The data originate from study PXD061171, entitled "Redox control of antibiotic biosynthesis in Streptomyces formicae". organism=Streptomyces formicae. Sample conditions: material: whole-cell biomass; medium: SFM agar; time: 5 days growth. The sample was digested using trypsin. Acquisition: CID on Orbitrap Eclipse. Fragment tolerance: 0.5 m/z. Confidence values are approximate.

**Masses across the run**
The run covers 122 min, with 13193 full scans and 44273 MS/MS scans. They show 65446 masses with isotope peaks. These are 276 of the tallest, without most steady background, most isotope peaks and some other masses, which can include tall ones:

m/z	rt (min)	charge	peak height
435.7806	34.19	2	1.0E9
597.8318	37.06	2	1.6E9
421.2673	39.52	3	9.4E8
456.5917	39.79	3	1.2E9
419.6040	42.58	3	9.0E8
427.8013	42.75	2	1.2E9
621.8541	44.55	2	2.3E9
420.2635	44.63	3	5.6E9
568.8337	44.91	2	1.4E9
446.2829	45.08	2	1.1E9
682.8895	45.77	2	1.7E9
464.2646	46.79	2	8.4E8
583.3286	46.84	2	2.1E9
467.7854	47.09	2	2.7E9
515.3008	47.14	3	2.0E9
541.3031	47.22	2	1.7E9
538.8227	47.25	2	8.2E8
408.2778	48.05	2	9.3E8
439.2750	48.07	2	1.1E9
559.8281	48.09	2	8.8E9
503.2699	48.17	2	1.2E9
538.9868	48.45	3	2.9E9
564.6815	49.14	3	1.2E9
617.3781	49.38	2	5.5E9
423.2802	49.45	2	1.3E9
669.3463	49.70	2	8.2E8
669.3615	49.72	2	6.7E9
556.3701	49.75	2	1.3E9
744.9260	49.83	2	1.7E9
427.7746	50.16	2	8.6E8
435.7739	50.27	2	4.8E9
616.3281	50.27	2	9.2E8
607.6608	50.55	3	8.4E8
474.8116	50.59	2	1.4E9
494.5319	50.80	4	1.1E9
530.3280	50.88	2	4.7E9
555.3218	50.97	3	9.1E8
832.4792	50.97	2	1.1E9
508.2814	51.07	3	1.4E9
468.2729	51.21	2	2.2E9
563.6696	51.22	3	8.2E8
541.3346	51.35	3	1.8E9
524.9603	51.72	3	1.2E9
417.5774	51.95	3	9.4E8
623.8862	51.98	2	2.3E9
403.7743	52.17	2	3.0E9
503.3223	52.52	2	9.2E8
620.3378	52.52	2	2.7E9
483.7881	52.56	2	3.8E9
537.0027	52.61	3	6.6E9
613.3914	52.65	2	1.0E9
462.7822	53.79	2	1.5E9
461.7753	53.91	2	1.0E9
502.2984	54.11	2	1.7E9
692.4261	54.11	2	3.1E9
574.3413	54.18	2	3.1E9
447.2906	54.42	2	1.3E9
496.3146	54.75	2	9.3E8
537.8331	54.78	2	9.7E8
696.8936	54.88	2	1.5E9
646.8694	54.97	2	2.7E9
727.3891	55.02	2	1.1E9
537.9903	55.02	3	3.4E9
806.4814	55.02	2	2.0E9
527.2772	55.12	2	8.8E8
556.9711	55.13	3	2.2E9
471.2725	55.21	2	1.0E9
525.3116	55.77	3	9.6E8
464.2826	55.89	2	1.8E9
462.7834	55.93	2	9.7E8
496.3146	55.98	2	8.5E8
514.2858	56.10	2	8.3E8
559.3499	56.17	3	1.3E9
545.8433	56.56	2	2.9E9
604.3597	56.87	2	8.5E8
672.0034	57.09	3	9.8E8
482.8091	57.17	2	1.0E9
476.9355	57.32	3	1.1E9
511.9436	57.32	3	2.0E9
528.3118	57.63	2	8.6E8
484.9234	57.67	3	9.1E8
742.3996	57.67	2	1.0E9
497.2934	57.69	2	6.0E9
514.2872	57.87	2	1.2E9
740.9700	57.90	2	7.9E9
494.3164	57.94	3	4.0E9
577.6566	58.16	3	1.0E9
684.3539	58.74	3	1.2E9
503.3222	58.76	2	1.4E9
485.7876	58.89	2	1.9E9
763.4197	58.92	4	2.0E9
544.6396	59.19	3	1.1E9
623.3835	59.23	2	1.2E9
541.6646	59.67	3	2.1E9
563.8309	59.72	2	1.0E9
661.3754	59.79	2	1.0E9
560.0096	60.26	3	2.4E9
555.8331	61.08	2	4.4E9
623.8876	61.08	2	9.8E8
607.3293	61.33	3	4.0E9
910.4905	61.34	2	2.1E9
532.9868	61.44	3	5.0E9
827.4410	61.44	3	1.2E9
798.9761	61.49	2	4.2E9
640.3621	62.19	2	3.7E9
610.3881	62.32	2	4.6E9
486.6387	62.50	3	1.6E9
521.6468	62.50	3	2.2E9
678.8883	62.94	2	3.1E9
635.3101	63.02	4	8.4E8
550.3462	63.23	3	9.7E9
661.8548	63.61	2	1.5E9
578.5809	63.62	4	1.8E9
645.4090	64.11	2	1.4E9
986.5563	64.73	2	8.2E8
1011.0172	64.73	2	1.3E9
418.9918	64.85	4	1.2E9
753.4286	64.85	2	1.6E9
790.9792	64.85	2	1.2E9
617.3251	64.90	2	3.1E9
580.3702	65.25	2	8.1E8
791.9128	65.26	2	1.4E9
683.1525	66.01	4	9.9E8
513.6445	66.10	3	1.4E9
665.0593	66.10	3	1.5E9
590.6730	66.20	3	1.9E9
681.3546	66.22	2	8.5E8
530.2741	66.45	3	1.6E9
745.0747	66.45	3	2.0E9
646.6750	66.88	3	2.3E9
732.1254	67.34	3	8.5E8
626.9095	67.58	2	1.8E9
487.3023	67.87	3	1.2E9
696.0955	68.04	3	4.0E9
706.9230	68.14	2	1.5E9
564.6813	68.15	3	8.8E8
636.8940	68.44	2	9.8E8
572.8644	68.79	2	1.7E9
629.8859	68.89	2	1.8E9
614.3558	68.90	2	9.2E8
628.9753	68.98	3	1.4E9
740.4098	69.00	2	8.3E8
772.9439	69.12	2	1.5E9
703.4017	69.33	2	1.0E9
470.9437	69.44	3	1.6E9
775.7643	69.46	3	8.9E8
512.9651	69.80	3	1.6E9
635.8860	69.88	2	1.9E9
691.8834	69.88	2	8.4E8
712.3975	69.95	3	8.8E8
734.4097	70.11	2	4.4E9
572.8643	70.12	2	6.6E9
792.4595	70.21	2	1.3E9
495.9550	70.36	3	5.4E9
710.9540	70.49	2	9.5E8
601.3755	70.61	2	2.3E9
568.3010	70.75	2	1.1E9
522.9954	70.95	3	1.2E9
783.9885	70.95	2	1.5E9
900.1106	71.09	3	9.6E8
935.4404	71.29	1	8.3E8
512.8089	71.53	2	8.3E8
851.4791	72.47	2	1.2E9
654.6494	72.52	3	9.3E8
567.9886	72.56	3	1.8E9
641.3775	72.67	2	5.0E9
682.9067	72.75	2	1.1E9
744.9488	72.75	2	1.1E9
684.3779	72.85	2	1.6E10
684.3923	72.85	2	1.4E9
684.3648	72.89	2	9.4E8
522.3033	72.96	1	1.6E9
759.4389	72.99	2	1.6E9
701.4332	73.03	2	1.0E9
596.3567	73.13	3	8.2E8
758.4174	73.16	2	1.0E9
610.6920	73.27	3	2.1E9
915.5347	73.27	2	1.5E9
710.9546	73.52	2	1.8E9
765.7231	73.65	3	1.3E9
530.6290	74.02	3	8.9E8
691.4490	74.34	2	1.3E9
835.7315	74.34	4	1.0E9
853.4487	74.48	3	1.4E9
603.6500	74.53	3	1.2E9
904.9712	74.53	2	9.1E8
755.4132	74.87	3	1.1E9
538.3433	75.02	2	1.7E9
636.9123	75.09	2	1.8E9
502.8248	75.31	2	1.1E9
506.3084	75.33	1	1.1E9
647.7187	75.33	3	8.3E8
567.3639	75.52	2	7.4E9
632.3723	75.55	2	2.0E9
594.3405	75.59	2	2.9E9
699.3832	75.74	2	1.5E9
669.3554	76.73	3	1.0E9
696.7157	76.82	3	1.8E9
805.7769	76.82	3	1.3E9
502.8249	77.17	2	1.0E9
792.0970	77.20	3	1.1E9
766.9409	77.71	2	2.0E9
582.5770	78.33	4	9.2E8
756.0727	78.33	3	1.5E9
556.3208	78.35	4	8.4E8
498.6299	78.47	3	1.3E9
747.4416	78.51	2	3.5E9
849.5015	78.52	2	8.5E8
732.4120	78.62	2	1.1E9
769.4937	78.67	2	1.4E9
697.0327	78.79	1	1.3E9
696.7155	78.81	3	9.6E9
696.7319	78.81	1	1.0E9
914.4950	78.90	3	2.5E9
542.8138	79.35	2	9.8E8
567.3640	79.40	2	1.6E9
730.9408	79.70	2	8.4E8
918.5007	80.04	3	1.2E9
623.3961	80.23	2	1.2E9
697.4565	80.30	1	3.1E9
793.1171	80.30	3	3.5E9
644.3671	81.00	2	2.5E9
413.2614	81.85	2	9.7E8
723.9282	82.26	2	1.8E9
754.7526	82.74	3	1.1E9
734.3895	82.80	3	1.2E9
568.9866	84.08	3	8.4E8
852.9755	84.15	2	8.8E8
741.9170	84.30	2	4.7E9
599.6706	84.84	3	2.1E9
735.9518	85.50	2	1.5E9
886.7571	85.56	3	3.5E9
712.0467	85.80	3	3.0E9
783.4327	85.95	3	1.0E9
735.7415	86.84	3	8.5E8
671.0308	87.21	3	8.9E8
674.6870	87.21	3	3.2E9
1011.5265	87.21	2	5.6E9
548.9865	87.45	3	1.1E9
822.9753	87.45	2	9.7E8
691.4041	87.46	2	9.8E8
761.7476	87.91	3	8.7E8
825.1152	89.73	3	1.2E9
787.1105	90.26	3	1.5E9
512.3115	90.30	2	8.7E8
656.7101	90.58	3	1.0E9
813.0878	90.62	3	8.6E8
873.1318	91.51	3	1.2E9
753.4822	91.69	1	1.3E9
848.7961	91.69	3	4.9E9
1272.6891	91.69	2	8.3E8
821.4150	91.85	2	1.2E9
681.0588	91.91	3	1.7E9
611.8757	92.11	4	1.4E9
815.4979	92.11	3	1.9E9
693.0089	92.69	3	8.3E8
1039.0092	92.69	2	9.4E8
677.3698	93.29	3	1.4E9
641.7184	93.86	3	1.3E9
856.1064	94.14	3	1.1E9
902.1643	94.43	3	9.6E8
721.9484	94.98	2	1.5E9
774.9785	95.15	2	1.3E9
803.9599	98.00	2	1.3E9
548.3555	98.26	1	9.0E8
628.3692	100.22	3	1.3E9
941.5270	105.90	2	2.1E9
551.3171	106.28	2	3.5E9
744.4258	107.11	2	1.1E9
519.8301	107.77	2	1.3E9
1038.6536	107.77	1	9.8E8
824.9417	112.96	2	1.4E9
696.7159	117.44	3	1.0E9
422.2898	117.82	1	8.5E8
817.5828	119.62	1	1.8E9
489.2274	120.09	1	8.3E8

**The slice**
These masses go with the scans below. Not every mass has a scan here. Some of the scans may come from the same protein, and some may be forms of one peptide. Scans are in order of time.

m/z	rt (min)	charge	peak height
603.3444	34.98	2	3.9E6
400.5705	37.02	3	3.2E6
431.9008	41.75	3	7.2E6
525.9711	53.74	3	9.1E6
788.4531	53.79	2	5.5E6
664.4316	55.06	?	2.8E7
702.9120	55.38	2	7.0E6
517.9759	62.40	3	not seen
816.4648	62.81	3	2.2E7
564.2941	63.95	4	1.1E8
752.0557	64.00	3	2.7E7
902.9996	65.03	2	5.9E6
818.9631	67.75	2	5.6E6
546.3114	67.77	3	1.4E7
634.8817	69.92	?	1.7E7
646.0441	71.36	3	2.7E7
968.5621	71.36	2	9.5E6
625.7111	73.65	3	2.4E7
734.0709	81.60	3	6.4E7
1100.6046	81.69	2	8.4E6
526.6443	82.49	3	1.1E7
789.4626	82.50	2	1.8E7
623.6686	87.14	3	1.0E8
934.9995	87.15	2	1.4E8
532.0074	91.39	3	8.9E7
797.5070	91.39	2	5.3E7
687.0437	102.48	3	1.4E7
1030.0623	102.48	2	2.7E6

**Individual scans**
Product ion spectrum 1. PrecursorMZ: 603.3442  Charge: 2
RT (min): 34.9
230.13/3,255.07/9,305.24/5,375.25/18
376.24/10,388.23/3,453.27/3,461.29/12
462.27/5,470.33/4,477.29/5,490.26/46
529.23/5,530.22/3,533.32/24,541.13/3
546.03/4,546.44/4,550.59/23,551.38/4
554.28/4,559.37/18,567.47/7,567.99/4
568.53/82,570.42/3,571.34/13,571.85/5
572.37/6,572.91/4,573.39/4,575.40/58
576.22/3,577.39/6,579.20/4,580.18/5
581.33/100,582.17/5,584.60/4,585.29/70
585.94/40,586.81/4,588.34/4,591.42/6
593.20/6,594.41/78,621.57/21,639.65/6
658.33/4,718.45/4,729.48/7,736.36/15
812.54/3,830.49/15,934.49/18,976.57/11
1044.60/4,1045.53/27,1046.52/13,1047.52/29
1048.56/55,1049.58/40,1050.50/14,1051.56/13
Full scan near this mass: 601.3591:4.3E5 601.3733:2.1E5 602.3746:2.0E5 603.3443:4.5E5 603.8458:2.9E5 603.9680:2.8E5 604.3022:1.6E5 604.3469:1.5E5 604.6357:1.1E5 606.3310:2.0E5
Putative IDs: {"(tmtpro)-ATASTPTPR": "90%"}
Protein: Putative RNA polymerase sigma factor (KY5_4536c, A0A291QDJ5)
Marked peaks: 255.07 is y2-NH3; 453.27 is y4-NH3; 470.33 is y4; 477.29 is b2; 554.28 is y5-NH3; 571.34 is y5; 594.41 is prec-H2O²⁺; 658.33 is y6; 718.45 is b5-H2O; 729.48 is y7; 736.36 is b5; 812.54 is y8-H2O; 830.49 is y8; 934.49 is b7

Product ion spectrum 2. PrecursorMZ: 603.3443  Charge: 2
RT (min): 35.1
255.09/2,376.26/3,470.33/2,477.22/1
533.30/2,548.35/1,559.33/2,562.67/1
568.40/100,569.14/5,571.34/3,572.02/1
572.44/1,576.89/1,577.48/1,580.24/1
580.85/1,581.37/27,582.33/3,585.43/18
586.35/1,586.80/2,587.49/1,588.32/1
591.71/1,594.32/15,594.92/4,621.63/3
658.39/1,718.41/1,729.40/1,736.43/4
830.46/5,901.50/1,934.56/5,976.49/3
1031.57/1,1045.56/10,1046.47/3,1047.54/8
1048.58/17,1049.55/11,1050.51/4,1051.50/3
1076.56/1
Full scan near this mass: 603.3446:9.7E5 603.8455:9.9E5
Same precursor as scan 1 and at about the same time. Shared peaks include scan 1's b5, b7, y5 and y8.
Putative IDs: {"(tmtpro)-ATASTPTPR": "90%"}
Protein: Putative RNA polymerase sigma factor (KY5_4536c, A0A291QDJ5)
Marked peaks: 376.26 is b1; 571.34 is y5; 594.32 is prec-H2O²⁺; 736.43 is b5; 830.46 is y8; 934.56 is b7; 1031.57 is b8

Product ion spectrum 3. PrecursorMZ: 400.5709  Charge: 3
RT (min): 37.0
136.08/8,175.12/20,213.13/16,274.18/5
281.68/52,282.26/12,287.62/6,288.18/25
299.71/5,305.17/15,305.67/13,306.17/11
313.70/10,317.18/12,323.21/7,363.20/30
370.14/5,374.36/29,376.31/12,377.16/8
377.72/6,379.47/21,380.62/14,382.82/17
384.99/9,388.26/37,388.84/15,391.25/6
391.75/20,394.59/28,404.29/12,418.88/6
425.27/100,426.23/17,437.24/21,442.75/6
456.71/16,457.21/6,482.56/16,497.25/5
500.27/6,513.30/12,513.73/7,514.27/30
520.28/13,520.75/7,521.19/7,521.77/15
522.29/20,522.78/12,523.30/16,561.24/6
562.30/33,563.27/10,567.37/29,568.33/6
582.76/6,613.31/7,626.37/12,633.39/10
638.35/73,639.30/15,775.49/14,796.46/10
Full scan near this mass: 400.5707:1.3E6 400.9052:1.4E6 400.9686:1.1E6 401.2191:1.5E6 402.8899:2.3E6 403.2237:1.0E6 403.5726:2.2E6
Putative IDs: {"(tmtpro)-VYAHHLR": "99%"}
Protein: Kinase protein (KY5_6289, A0A291QIF5)
Marked peaks: 136.08 is imm(Y); 175.12 is y1; 213.13 is y3²⁺; 281.68 is y4²⁺; 288.18 is y2; 317.18 is y5²⁺; 376.31 is a1; 388.26 is b4²⁺; 394.59 is prec-H2O³⁺; 404.29 is b1; 425.27 is y3; 426.23 is y3 13C; 456.71 is b5²⁺; 513.30 is b6²⁺; 562.30 is y4; 563.27 is y4 13C; 567.37 is b2; 568.33 is b2 13C; 633.39 is y5; 638.35 is b3; 639.30 is b3 13C; 775.49 is b4; 796.46 is y6

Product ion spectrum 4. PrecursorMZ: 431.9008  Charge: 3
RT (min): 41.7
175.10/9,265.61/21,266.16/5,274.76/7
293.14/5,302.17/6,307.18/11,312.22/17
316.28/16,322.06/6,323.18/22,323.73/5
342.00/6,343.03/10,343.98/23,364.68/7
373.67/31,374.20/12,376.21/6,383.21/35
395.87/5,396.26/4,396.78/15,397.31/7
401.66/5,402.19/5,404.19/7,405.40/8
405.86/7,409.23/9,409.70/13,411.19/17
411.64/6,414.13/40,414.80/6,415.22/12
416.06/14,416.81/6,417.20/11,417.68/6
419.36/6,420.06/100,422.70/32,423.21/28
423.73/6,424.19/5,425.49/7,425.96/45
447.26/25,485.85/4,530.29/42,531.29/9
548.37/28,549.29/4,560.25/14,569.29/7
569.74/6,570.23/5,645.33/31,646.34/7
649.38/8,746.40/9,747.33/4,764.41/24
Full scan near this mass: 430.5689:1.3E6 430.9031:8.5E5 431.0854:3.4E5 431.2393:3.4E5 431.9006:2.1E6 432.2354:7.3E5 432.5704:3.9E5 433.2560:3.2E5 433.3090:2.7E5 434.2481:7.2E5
Putative IDs: {"(tmtpro)-AATTDFAHR": "99%"}
Protein: Acyl carrier protein (KY5_7991, A0A291QMS7)
Marked peaks: 175.10 is y1; 265.61 is y4²⁺; 312.22 is y2; 316.28 is b4-H2O²⁺; 323.18 is y5²⁺; 373.67 is y6²⁺; 376.21 is b1; 383.21 is y3; 419.36 is a2; 425.96 is prec-H2O³⁺; 447.26 is b2; 530.29 is y4; 531.29 is y4 13C; 548.37 is b3; 549.29 is b3 13C; 560.25 is b8²⁺; 645.33 is y5; 646.34 is y5 13C; 649.38 is b4; 746.40 is y6; 747.33 is y6 13C; 764.41 is b5

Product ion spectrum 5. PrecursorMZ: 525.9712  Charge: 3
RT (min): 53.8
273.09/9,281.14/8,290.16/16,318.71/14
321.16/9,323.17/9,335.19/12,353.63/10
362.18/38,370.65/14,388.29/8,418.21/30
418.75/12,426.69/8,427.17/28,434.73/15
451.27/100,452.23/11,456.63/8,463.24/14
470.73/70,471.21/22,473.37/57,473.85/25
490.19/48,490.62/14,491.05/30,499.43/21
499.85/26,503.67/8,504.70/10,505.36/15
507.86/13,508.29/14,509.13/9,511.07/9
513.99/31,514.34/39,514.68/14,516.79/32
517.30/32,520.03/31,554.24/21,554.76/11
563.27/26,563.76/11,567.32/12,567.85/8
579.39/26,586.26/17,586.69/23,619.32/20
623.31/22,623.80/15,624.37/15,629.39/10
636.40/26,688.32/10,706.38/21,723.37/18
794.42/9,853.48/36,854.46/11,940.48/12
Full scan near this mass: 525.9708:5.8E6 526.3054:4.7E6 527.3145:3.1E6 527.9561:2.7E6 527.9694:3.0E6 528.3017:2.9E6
Putative IDs: {"(tmtpro)-TVNSFSGQK(tmtpro)": "99%"}
Protein: Tellurium resistance protein TerD (KY5_1814, A0A291Q5E9)
Marked peaks: 362.18 is y4²⁺; 451.27 is y1; 452.23 is y1 13C; 470.73 is b6²⁺; 490.19 is b7-H2O²⁺; 499.43 is b7²⁺; 505.36 is b2; 520.03 is prec-H2O³⁺; 563.27 is b8²⁺; 579.39 is y2; 636.40 is y3; 706.38 is b4; 723.37 is y4; 853.48 is b5; 854.46 is b5 13C; 940.48 is b6

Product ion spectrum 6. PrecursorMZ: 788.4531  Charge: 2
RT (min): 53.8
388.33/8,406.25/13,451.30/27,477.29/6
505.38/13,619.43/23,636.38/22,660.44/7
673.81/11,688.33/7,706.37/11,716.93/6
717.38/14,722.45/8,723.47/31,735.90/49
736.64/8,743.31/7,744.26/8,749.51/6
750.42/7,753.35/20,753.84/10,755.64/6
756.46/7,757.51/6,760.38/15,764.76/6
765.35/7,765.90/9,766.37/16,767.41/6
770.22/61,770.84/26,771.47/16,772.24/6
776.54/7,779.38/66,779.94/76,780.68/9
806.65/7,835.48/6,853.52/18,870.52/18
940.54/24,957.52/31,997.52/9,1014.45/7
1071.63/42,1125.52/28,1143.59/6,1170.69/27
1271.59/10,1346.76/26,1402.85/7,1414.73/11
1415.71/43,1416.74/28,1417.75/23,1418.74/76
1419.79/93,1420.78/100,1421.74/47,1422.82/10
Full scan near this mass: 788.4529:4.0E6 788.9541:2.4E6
The same neutral mass as scan 5, at another charge and at about the same time. Shared peaks include that scan's b2, b4, b5, b6, y1, y3 and y4.
Putative IDs: {"(tmtpro)-TVNSFSGQK(tmtpro)": "99%"}
Protein: Tellurium resistance protein TerD (KY5_1814, A0A291Q5E9)
Marked peaks: 406.25 is b1; 451.30 is y1; 477.29 is a2; 505.38 is b2; 619.43 is b3; 636.38 is y3; 688.33 is b4-H2O; 706.37 is b4; 723.47 is y4; 779.94 is prec-H2O²⁺; 835.48 is b5-H2O; 853.52 is b5; 870.52 is y5; 940.54 is b6; 957.52 is y6; 997.52 is b7; 1071.63 is y7; 1125.52 is b8; 1170.69 is y8

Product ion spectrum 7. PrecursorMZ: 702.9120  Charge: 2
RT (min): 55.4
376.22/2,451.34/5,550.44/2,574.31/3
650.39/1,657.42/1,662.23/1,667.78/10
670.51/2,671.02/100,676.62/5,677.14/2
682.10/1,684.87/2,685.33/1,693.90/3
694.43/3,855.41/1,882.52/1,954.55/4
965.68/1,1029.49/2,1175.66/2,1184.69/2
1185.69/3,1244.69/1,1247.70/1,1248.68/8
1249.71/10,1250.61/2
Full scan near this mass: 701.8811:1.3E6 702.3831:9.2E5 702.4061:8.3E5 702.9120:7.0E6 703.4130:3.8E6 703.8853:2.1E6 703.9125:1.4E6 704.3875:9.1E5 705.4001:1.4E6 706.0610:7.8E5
Putative IDs: {"(tmtpro)-AM(ox)GQFVK(tmtpro)": "70%"}
Protein: Tellurium resistance protein TerD (KY5_1814, A0A291Q5E9), if the peptide is right
Marked peaks: 451.34 is y1; 550.44 is y2; 693.90 is prec-H2O²⁺; 855.41 is b5; 954.55 is b6

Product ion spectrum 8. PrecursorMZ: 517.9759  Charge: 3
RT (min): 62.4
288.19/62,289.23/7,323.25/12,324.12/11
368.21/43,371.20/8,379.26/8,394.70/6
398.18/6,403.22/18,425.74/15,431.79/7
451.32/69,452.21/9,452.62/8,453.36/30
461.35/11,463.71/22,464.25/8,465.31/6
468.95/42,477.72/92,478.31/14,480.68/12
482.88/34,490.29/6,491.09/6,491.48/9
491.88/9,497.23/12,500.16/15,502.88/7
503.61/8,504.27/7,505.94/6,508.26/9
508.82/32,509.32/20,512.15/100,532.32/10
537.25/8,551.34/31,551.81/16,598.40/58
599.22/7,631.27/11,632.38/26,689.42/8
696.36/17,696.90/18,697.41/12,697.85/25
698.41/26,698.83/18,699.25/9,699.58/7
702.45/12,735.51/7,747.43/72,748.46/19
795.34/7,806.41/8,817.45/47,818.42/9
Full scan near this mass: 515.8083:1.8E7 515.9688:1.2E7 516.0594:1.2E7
Putative IDs: {"(tmtpro)-NLVADHFK(tmtpro)": "99%"}
Protein: Putative RNA polymerase sigma factor (KY5_4536c, A0A291QDJ5)
Marked peaks: 425.74 is y4²⁺; 451.32 is y1; 452.21 is y1 13C; 461.35 is y5²⁺; 468.95 is b6-H2O²⁺; 477.72 is b6²⁺; 504.27 is a2; 512.15 is prec-H2O³⁺; 532.32 is b2; 551.34 is b7²⁺; 598.40 is y2; 599.22 is y2 13C; 631.27 is b3; 702.45 is b4; 735.51 is y3; 817.45 is b5; 818.42 is b5 13C

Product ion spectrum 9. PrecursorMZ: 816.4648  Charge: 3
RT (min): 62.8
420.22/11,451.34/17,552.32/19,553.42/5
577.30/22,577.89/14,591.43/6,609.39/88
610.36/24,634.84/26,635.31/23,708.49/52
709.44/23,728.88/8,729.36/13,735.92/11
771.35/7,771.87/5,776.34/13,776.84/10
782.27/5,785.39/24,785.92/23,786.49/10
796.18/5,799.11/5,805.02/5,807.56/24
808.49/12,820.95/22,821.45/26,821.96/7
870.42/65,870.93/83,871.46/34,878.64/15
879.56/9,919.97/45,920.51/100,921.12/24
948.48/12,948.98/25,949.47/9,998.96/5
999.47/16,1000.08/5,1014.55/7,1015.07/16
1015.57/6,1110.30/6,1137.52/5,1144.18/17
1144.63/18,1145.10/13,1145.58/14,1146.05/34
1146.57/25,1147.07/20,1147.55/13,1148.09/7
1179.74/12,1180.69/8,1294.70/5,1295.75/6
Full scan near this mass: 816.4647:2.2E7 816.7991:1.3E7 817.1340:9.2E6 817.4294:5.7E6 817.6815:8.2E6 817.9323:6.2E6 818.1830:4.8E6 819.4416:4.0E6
Putative IDs: {"(tmtpro)-DGK(tmtpro)EDDTSLAVVGTK(tmtpro)": "99%"}
Protein: DUF8017 domain-containing protein (KY5_1024, A0A291Q358)
Marked peaks: 420.22 is b1; 451.34 is y1; 552.32 is y2; 553.42 is y2 13C; 577.30 is b5²⁺; 591.43 is y3-H2O; 609.39 is y3; 610.36 is y3 13C; 634.84 is b6²⁺; 708.49 is y4; 709.44 is y4 13C; 729.36 is b8²⁺; 785.39 is b9²⁺; 807.56 is y5; 808.49 is y5 13C; 820.95 is b10²⁺; 870.93 is b11²⁺; 878.64 is y6; 879.56 is y6 13C; 919.97 is b12²⁺; 948.98 is b13²⁺; 999.47 is b14²⁺; 1015.07 is y14²⁺; 1179.74 is y9; 1180.69 is y9 13C; 1294.70 is y10

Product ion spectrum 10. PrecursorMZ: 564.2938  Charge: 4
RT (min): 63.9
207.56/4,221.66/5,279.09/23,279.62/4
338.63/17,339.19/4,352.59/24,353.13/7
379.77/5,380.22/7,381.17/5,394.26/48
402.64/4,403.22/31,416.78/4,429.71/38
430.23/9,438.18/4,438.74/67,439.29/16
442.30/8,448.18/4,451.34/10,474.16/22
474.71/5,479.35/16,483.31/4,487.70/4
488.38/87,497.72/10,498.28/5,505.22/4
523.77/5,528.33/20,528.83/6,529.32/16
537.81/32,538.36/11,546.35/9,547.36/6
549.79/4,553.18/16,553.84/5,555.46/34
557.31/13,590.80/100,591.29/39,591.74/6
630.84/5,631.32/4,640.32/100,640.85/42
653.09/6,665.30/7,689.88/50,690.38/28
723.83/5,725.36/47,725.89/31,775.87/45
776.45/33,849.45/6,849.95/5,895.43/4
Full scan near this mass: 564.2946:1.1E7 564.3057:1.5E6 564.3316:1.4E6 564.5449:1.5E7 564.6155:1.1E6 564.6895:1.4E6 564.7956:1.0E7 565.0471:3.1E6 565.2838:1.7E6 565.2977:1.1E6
Putative IDs: {"(tmtpro)-HDFTAVVGEVTEHPQQR": "99%"}
Protein: Kinase protein (KY5_6289, A0A291QIF5)
Marked peaks: 221.66 is b1²⁺; 279.09 is b2²⁺; 352.59 is b3²⁺; 403.22 is b4²⁺; 438.74 is b5²⁺; 442.30 is b1; 488.38 is b6²⁺; 497.72 is y8²⁺; 528.33 is y4; 537.81 is b7²⁺; 557.31 is b2; 590.80 is y10²⁺; 630.84 is b9²⁺; 640.32 is y11²⁺; 665.30 is y5; 689.88 is y12²⁺; 725.36 is y13²⁺; 775.87 is y14²⁺; 849.45 is y15²⁺; 895.43 is y7

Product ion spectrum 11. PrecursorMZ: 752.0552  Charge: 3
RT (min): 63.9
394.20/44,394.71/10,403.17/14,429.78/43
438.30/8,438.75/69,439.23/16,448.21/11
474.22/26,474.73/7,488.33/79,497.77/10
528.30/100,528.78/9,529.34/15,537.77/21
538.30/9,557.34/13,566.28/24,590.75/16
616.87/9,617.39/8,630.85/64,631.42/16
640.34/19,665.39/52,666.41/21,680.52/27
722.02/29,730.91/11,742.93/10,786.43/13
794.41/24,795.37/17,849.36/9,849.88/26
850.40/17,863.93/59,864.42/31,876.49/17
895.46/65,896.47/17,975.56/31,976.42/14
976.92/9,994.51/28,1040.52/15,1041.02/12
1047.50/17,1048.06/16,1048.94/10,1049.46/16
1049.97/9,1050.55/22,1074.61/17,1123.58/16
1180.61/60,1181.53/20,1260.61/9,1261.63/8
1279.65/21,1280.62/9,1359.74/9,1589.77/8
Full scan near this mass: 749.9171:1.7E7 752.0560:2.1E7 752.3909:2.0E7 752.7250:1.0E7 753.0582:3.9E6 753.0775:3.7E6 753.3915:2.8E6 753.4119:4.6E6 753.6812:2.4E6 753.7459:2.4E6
The same neutral mass as scan 10, at another charge and at about the same time. Recurring here: scan 10's b9²⁺, y4, y5, y7, y8²⁺, y10²⁺, y11²⁺ and y15²⁺.
Putative IDs: {"(tmtpro)-HDFTAVVGEVTEHPQQR": "99%"}
Protein: Kinase protein (KY5_6289, A0A291QIF5)
Marked peaks: 403.17 is b4²⁺; 438.75 is b5²⁺; 448.21 is y7²⁺; 488.33 is b6²⁺; 497.77 is y8²⁺; 528.30 is y4; 537.77 is b7²⁺; 557.34 is b2; 566.28 is b8²⁺; 590.75 is y10²⁺; 630.85 is b9²⁺; 640.34 is y11²⁺; 665.39 is y5; 666.41 is y5 13C; 680.52 is b10²⁺; 722.02 is b11-H2O²⁺; 730.91 is b11²⁺; 786.43 is b12-H2O²⁺; 794.41 is y6; 849.88 is y15²⁺; 863.93 is b13²⁺; 876.49 is b5; 895.46 is y7; 896.47 is y7 13C; 975.56 is b6; 976.42 is b6 13C; 976.92 is b15²⁺; 994.51 is y8; 1040.52 is b16²⁺; 1074.61 is b7; 1123.58 is y9; 1180.61 is y10; 1181.53 is y10 13C; 1260.61 is b9; 1279.65 is y11; 1280.62 is y11 13C; 1359.74 is b10; 1589.77 is b12

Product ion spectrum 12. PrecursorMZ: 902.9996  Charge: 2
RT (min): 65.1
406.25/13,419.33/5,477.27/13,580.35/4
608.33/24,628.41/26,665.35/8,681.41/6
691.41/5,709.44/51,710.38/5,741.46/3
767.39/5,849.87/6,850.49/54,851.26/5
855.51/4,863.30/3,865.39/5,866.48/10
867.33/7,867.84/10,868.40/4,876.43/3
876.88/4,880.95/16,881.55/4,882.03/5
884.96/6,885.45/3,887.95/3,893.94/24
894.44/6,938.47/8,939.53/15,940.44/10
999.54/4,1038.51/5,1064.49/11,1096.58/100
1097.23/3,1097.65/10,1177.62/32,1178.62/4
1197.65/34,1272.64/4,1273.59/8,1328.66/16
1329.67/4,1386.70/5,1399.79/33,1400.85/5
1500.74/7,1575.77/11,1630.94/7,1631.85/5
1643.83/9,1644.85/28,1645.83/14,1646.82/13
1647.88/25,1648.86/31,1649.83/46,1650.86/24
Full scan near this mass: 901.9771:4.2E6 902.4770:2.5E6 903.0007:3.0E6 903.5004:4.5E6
Putative IDs: {"(tmtpro)-TAMTPGSNIPLTAAR": "99%"}
Protein: Tellurium resistance protein TerD (KY5_1814, A0A291Q5E9)
Marked peaks: 406.25 is b1; 419.33 is y8-H2O²⁺; 477.27 is b2; 580.35 is a3; 608.33 is b3; 628.41 is y6; 681.41 is a4; 691.41 is b4-H2O; 709.44 is b4; 710.38 is b4 13C; 741.46 is y7; 855.51 is y8; 893.94 is prec-H2O²⁺; 999.54 is y10; 1064.49 is b8; 1096.58 is y11; 1177.62 is b9; 1178.62 is b9 13C; 1197.65 is y12; 1328.66 is y13; 1329.67 is y13 13C; 1399.79 is y14; 1400.85 is y14 13C; 1630.94 is b14; 1631.85 is b14 13C

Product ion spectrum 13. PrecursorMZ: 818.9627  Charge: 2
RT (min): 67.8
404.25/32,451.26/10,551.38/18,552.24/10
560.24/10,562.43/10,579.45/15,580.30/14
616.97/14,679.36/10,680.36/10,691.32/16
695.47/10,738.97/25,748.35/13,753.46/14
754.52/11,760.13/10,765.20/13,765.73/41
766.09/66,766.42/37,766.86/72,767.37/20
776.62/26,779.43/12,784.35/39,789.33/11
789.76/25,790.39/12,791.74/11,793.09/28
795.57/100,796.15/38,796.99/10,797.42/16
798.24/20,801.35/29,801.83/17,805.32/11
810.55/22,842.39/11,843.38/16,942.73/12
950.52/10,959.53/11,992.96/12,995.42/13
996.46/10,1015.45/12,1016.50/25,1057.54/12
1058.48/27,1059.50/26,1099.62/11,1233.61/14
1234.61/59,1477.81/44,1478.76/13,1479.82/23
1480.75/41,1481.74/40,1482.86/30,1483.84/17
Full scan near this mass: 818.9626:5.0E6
Putative IDs: {"(tmtpro)-VFAGYTDQK(tmtpro)": "99%"}
Protein: DUF8017 domain-containing protein (KY5_1024, A0A291Q358)
Marked peaks: 404.25 is b1; 451.26 is y1; 551.38 is b2; 579.45 is y2; 679.36 is b4; 795.57 is y4; 842.39 is b5; 1015.45 is y6; 1058.48 is b7; 1233.61 is y8

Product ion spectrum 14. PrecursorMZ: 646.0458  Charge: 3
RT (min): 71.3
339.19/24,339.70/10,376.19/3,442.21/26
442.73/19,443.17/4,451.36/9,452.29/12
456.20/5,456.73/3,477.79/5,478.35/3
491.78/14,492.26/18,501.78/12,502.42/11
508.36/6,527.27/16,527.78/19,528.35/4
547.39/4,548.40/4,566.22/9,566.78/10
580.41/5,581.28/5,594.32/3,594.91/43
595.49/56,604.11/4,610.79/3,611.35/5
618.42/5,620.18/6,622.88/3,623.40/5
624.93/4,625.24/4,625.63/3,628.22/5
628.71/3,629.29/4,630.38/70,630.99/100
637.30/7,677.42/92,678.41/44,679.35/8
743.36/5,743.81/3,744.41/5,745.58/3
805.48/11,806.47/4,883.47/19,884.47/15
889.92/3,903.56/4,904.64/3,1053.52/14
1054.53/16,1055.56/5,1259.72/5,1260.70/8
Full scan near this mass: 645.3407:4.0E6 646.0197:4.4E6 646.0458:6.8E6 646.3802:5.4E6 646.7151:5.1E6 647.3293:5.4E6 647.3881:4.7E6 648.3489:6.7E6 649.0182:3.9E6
Putative IDs: {"(tmtpro)-GEITVVVEGAPEK(tmtpro)": "90%"}
Protein: Ribosomal RNA small subunit methyltransferase I (rsmI, A0A291Q9S1)
Marked peaks: 339.19 is y3²⁺; 451.36 is y1; 452.29 is b6²⁺; 501.78 is b7²⁺; 566.22 is b8²⁺; 580.41 is y2; 594.91 is b9²⁺; 630.38 is b10²⁺; 677.42 is y3; 678.41 is y3 13C; 805.48 is y5; 806.47 is y5 13C; 903.56 is b6; 1259.72 is b10

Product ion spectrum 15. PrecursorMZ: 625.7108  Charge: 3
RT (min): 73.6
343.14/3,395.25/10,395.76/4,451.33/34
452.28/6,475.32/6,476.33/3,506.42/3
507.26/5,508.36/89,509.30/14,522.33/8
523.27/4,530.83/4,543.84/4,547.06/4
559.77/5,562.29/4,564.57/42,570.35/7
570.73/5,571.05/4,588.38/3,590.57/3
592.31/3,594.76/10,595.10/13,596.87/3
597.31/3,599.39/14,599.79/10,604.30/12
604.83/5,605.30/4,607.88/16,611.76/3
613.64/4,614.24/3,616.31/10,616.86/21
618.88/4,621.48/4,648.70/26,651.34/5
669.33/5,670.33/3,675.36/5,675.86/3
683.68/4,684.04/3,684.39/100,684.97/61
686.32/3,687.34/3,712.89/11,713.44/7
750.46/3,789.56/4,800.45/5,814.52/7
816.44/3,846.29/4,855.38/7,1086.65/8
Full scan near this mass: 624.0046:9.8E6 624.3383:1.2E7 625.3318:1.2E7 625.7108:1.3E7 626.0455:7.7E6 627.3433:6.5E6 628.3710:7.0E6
Putative IDs: {"(tmtpro)-LGEPLGTGGPAIGK(tmtpro)": "99%"}
Protein: Holliday junction branch migration complex subunit RuvA (ruvA, A0A291Q3L8)
Marked peaks: 395.25 is y5²⁺; 451.33 is y1; 475.32 is b2; 508.36 is y2; 509.30 is y2 13C; 543.84 is b9²⁺; 592.31 is b10²⁺; 604.30 is b3; 621.48 is y3; 684.39 is b12²⁺; 712.89 is b13²⁺; 789.56 is y5; 814.52 is b5; 1086.65 is b9

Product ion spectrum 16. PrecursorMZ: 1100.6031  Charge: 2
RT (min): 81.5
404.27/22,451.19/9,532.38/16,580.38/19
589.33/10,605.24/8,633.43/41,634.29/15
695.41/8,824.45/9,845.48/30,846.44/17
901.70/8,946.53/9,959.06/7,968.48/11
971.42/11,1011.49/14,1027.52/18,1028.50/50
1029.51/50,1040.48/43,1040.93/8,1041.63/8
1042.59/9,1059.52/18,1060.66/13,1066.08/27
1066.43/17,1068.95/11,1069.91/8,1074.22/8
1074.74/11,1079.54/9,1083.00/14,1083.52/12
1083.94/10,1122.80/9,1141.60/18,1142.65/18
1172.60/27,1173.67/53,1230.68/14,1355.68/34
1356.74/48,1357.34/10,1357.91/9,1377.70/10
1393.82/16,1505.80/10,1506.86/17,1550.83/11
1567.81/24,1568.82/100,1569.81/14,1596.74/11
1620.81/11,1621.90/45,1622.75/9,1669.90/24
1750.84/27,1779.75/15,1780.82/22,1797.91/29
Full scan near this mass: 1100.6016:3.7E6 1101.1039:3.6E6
Putative IDs: {"(tmtpro)-VQTPDTLIGFEDEK(tmtpro)": "99%"}
Protein: DUF8017 domain-containing protein (KY5_1024, A0A291Q358)
Marked peaks: 404.27 is b1; 451.19 is y1; 532.38 is b2; 580.38 is y2; 605.24 is a3; 633.43 is b3; 634.29 is b3 13C; 695.41 is y3; 824.45 is y4; 845.48 is b5; 846.44 is b5 13C; 946.53 is b6; 971.42 is y5; 1011.49 is y6-NH3; 1028.50 is y6; 1042.59 is b7-NH3; 1059.52 is b7; 1060.66 is b7 13C; 1141.60 is y7; 1172.60 is b8; 1355.68 is y9; 1505.80 is b11; 1567.81 is y11; 1620.81 is b12

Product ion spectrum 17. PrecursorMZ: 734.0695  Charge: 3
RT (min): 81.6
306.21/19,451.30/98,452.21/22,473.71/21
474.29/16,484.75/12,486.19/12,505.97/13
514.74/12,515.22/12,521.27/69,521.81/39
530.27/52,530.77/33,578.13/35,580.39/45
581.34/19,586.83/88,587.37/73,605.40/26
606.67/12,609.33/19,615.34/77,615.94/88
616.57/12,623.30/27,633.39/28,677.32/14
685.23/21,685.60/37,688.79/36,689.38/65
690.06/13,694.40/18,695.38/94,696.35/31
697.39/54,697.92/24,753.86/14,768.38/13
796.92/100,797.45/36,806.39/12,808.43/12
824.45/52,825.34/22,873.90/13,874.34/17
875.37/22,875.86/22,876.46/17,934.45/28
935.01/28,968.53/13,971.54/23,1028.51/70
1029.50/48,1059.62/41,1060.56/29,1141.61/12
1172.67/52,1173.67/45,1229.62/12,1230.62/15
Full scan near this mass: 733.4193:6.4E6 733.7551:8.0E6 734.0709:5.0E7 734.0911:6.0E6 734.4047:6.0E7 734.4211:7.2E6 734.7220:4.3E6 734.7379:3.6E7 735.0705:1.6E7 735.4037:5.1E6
Same neutral mass as scan 16, at another charge and at about the same time. Recurring here: that scan's b8, y1, y2, y3, y4, y5, y6 and y7.
Putative IDs: {"(tmtpro)-VQTPDTLIGFEDEK(tmtpro)": "99%"}
Protein: DUF8017 domain-containing protein (KY5_1024, A0A291Q358)
Marked peaks: 451.30 is y1; 452.21 is y1 13C; 514.74 is y6²⁺; 521.27 is b7-H2O²⁺; 530.27 is b7²⁺; 580.39 is y2; 581.34 is y2 13C; 586.83 is b8²⁺; 605.40 is a3; 615.34 is b9²⁺ or b3-H2O; 633.39 is b3; 689.38 is b10²⁺; 695.38 is y3; 696.35 is y3 13C; 753.86 is b11²⁺; 806.39 is y4-H2O; 824.45 is y4; 825.34 is y4 13C; 875.37 is b13²⁺; 971.54 is y5; 1028.51 is y6; 1029.50 is y6 13C; 1059.62 is b7; 1060.56 is b7 13C; 1141.61 is y7; 1172.67 is b8; 1173.67 is b8 13C; 1229.62 is b9

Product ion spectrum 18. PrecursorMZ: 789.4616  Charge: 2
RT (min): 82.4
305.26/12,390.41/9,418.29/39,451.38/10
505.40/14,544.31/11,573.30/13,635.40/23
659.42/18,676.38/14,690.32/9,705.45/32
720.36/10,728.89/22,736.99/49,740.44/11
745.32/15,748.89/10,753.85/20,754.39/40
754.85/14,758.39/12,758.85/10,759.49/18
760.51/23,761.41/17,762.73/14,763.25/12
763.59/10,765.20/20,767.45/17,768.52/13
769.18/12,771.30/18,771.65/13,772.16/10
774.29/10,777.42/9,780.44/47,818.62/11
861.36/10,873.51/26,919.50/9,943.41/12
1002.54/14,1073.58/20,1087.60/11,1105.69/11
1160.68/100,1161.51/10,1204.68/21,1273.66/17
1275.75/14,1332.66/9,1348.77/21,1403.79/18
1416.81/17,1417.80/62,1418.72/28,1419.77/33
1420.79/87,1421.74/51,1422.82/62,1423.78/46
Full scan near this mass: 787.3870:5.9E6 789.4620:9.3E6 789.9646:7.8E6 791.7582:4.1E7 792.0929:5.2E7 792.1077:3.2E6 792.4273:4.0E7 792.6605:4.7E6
Putative IDs: {"(tmtpro)-LSAELTSVVAGAR": "99%"}
Protein: Peptidase (KY5_1093c, A0A291Q2Z9)
Marked peaks: 390.41 is a1; 418.29 is b1; 505.40 is b2; 659.42 is y7; 705.45 is b4; 760.51 is y8; 780.44 is prec-H2O²⁺; 818.62 is b5; 873.51 is y9; 919.50 is b6; 1002.54 is y10; 1073.58 is y11; 1087.60 is b8-H2O; 1105.69 is b8; 1160.68 is y12; 1161.51 is y12 13C; 1204.68 is b9; 1275.75 is b10; 1332.66 is b11; 1403.79 is b12

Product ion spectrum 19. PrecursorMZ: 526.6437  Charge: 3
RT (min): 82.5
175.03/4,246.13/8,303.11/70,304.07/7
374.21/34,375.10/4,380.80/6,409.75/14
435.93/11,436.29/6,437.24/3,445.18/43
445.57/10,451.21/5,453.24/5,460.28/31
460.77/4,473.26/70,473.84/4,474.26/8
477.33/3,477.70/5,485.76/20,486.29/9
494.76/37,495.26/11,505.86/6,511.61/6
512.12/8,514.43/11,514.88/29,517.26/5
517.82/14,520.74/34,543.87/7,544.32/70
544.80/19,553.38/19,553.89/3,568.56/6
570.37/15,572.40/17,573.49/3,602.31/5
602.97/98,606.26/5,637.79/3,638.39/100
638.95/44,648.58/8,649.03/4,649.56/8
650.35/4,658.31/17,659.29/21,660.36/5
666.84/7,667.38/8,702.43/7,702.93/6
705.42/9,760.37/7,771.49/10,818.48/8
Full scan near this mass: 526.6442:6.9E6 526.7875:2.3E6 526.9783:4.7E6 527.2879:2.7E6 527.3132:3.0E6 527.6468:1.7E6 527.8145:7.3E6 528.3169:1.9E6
Same neutral mass as scan 18, at another charge and at about the same time. Recurring here: scan 18's b4, b5, y7 and y8.
Putative IDs: {"(tmtpro)-LSAELTSVVAGAR": "99%"}
Protein: Peptidase (KY5_1093c, A0A291Q2Z9)
Marked peaks: 175.03 is y1; 246.13 is y2; 303.11 is y3; 374.21 is y4; 375.10 is y4 13C; 380.80 is y8²⁺; 460.28 is b6²⁺; 473.26 is y5; 477.33 is a2; 494.76 is b7-H2O²⁺; 520.74 is prec-H2O³⁺; 544.32 is b8-H2O²⁺; 553.38 is b8²⁺; 572.40 is y6; 573.49 is y6 13C; 602.97 is b9²⁺; 638.39 is b10²⁺; 659.29 is y7; 660.36 is y7 13C; 667.38 is b11²⁺; 702.43 is b12²⁺; 705.42 is b4; 760.37 is y8; 818.48 is b5

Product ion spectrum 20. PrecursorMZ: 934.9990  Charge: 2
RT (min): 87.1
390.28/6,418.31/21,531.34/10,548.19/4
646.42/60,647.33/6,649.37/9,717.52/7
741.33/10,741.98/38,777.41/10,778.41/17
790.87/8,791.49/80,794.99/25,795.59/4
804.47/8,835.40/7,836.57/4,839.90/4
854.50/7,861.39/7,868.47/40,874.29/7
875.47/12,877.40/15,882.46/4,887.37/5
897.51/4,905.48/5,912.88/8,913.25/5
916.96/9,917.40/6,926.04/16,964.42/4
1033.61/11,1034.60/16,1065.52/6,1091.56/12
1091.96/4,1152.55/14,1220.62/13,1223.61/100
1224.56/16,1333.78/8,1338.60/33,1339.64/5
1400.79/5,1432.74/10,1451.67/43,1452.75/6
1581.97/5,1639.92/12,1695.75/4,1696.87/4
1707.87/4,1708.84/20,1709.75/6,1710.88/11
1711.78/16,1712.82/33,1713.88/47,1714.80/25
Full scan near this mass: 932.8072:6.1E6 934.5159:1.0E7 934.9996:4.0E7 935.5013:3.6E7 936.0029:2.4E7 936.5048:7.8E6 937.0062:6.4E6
Putative IDs: {"(tmtpro)-LIDASTGEELVRFD": "98%"}
Protein: Tellurium resistance protein TerD (KY5_1814, A0A291Q5E9)
Marked peaks: 390.28 is a1; 418.31 is b1; 531.34 is b2; 646.42 is b3; 647.33 is b3 13C; 649.37 is y5; 717.52 is b4; 778.41 is y6; 794.99 is b12²⁺; 804.47 is b5; 868.47 is b13²⁺; 887.37 is b6-H2O; 905.48 is b6; 926.04 is prec-H2O²⁺; 964.42 is y8; 1065.52 is y9; 1091.56 is b8; 1152.55 is y10; 1220.62 is b9; 1223.61 is y11; 1224.56 is y11 13C; 1333.78 is b10; 1338.60 is y12; 1339.64 is y12 13C; 1432.74 is b11; 1451.67 is y13; 1452.75 is y13 13C; 1707.87 is a13

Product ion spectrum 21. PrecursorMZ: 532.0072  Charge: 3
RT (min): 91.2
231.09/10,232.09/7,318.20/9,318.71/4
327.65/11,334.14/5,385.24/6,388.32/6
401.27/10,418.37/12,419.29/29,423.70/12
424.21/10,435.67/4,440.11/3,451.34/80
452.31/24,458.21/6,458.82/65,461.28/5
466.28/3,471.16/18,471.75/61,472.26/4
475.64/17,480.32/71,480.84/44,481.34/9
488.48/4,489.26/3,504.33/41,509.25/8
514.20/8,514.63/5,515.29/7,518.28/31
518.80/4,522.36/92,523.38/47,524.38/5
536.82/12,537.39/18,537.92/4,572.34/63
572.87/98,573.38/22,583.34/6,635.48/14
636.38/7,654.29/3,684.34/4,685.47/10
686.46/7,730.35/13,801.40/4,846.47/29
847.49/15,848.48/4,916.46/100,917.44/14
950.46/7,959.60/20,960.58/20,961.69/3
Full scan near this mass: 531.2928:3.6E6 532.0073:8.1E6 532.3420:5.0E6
Putative IDs: {"(tmtpro)-EILEGLIAK(tmtpro)": "99%"}
Protein: Kinase protein (KY5_6289, A0A291QIF5)
Marked peaks: 318.20 is y3²⁺; 423.70 is b5²⁺; 451.34 is y1; 452.31 is y1 13C; 480.32 is b6²⁺; 504.33 is y2-H2O; 522.36 is y2; 536.82 is b7²⁺; 572.34 is b8²⁺; 635.48 is y3; 636.38 is y3 13C; 846.47 is b5; 847.49 is b5 13C; 959.60 is b6

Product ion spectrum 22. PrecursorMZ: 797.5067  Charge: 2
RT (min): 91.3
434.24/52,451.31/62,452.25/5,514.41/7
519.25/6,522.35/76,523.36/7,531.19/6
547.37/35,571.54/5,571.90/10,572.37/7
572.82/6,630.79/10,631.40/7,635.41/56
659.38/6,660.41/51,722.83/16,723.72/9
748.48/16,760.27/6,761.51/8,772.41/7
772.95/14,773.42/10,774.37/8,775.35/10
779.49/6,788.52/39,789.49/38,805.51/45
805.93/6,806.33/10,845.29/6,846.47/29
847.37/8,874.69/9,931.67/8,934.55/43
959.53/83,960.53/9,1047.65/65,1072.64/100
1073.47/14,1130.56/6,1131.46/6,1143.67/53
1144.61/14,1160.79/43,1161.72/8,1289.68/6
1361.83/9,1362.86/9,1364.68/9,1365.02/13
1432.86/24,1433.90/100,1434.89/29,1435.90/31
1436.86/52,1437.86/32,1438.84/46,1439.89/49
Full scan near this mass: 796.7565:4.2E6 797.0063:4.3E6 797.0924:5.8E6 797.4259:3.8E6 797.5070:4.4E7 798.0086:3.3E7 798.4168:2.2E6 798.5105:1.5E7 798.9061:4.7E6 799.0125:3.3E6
The same neutral mass as scan 21, in a different charge state and at about the same time. Shared peaks include that scan's b5, b6, y1, y2 and y3.
Putative IDs: {"(tmtpro)-EILEGLIAK(tmtpro)": "99%"}
Protein: Kinase protein (KY5_6289, A0A291QIF5)
Marked peaks: 434.24 is b1; 451.31 is y1; 452.25 is y1 13C; 519.25 is a2; 522.35 is y2; 523.36 is y2 13C; 547.37 is b2; 571.90 is y8-H2O²⁺; 635.41 is y3; 660.41 is b3; 748.48 is y4; 761.51 is a4; 772.41 is b4-NH3; 788.52 is prec-H2O²⁺; 805.51 is y5; 846.47 is b5; 847.37 is b5 13C; 934.55 is y6; 959.53 is b6; 960.53 is b6 13C; 1047.65 is y7; 1072.64 is b7; 1073.47 is b7 13C; 1143.67 is b8; 1144.61 is b8 13C; 1160.79 is y8; 1161.72 is y8 13C

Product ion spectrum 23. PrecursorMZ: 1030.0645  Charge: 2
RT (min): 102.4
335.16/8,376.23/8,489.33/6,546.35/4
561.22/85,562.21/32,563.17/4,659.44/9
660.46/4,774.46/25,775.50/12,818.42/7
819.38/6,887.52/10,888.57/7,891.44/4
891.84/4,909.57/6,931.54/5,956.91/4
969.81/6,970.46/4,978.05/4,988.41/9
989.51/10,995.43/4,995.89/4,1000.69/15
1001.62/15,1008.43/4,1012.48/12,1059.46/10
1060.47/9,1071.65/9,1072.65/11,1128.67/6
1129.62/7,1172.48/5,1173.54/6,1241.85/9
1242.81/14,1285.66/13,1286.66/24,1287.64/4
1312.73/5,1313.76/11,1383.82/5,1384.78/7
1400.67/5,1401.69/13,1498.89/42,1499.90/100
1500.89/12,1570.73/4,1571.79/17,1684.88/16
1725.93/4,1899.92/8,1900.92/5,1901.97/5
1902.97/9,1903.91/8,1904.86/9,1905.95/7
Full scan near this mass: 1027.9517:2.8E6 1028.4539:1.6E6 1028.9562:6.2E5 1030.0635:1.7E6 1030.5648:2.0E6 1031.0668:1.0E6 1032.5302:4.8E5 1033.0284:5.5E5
Putative IDs: {"(tmtpro)-ALGIDLLAGLAADPEC(cam)R": "99%"}
Protein: Peptidase (KY5_1093c, A0A291Q2Z9)
Marked peaks: 335.16 is y2; 376.23 is b1; 489.33 is b2; 546.35 is b3; 561.22 is y4; 562.21 is y4 13C; 659.44 is b4; 660.46 is b4 13C; 774.46 is b5; 775.50 is b5 13C; 818.42 is y7; 887.52 is b6; 888.57 is b6 13C; 931.54 is y8; 970.46 is y9-H2O; 988.41 is y9; 1000.69 is b7; 1059.46 is y10; 1071.65 is b8; 1128.67 is b9; 1172.48 is y11; 1241.85 is b10; 1285.66 is y12; 1312.73 is b11; 1383.82 is b12; 1400.67 is y13; 1498.89 is b13; 1570.73 is y15

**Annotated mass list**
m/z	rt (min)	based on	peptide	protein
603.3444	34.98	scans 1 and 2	(tmtpro)-ATASTPTPR	Putative RNA polymerase sigma factor (A0A291QDJ5)
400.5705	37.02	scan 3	(tmtpro)-VYAHHLR	Kinase protein (A0A291QIF5)
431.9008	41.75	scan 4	(tmtpro)-AATTDFAHR	Acyl carrier protein (A0A291QMS7)
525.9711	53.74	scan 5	(tmtpro)-TVNSFSGQK(tmtpro)	Tellurium resistance protein TerD (A0A291Q5E9)
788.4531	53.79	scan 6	(tmtpro)-TVNSFSGQK(tmtpro)	Tellurium resistance protein TerD (A0A291Q5E9)
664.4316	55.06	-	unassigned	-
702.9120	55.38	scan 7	(tmtpro)-AM(ox)GQFVK(tmtpro) (uncertain)	Tellurium resistance protein TerD (A0A291Q5E9), if the peptide is right
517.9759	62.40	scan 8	(tmtpro)-NLVADHFK(tmtpro)	Putative RNA polymerase sigma factor (A0A291QDJ5)
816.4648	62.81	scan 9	(tmtpro)-DGK(tmtpro)EDDTSLAVVGTK(tmtpro)	DUF8017 domain-containing protein (A0A291Q358)
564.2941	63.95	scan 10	(tmtpro)-HDFTAVVGEVTEHPQQR	Kinase protein (A0A291QIF5)
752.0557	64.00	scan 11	(tmtpro)-HDFTAVVGEVTEHPQQR	Kinase protein (A0A291QIF5)
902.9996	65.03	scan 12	(tmtpro)-TAMTPGSNIPLTAAR	Tellurium resistance protein TerD (A0A291Q5E9)
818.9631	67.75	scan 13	(tmtpro)-VFAGYTDQK(tmtpro)	DUF8017 domain-containing protein (A0A291Q358)
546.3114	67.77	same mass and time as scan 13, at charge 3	(tmtpro)-VFAGYTDQK(tmtpro)	DUF8017 domain-containing protein (A0A291Q358)
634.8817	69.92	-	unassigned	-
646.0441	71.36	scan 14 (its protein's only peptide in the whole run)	(tmtpro)-GEITVVVEGAPEK(tmtpro)	rsmI (rests on one peptide)
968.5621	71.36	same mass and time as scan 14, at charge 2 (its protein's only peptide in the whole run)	(tmtpro)-GEITVVVEGAPEK(tmtpro)	rsmI (rests on one peptide)
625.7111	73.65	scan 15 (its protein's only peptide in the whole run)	(tmtpro)-LGEPLGTGGPAIGK(tmtpro)	ruvA (rests on one peptide)
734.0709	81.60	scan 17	(tmtpro)-VQTPDTLIGFEDEK(tmtpro)	DUF8017 domain-containing protein (A0A291Q358)
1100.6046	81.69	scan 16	(tmtpro)-VQTPDTLIGFEDEK(tmtpro)	DUF8017 domain-containing protein (A0A291Q358)
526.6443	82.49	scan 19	(tmtpro)-LSAELTSVVAGAR	Peptidase (A0A291Q2Z9)
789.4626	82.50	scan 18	(tmtpro)-LSAELTSVVAGAR	Peptidase (A0A291Q2Z9)
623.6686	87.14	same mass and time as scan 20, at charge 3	(tmtpro)-LIDASTGEELVRFD	Tellurium resistance protein TerD (A0A291Q5E9)
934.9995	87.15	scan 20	(tmtpro)-LIDASTGEELVRFD	Tellurium resistance protein TerD (A0A291Q5E9)
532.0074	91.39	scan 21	(tmtpro)-EILEGLIAK(tmtpro)	Kinase protein (A0A291QIF5)
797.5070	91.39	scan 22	(tmtpro)-EILEGLIAK(tmtpro)	Kinase protein (A0A291QIF5)
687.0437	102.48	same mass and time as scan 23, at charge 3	(tmtpro)-ALGIDLLAGLAADPEC(cam)R	Peptidase (A0A291Q2Z9)
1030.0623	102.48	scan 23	(tmtpro)-ALGIDLLAGLAADPEC(cam)R	Peptidase (A0A291Q2Z9)

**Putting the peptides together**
- Scans 1, 2 and 8: 2 peptides of Putative RNA polymerase sigma factor (KY5_4536c, A0A291QDJ5). These scans cover residues 76-84 and 170-177 of its 272 residues.
- Scans 3, 10, 11, 21 and 22: 3 peptides of Kinase protein (KY5_6289, A0A291QIF5). These scans cover residues 60-68, 370-376 and 382-398 of its 449 residues.
- Scans 5, 6, 12 and 20: 3 peptides of Tellurium resistance protein TerD (KY5_1814, A0A291Q5E9). These scans cover residues 2-16, 335-343 and 354-367 of its 415 residues. Scan 7 may belong here too.
- Scans 9, 13, 16 and 17: 3 peptides of DUF8017 domain-containing protein (KY5_1024, A0A291Q358). These scans cover residues 204-217, 245-259 and 279-287 of its 380 residues.
- Scans 18, 19 and 23: 2 peptides of Peptidase (KY5_1093c, A0A291Q2Z9). These scans cover residues 22-34 and 133-149 of its 183 residues.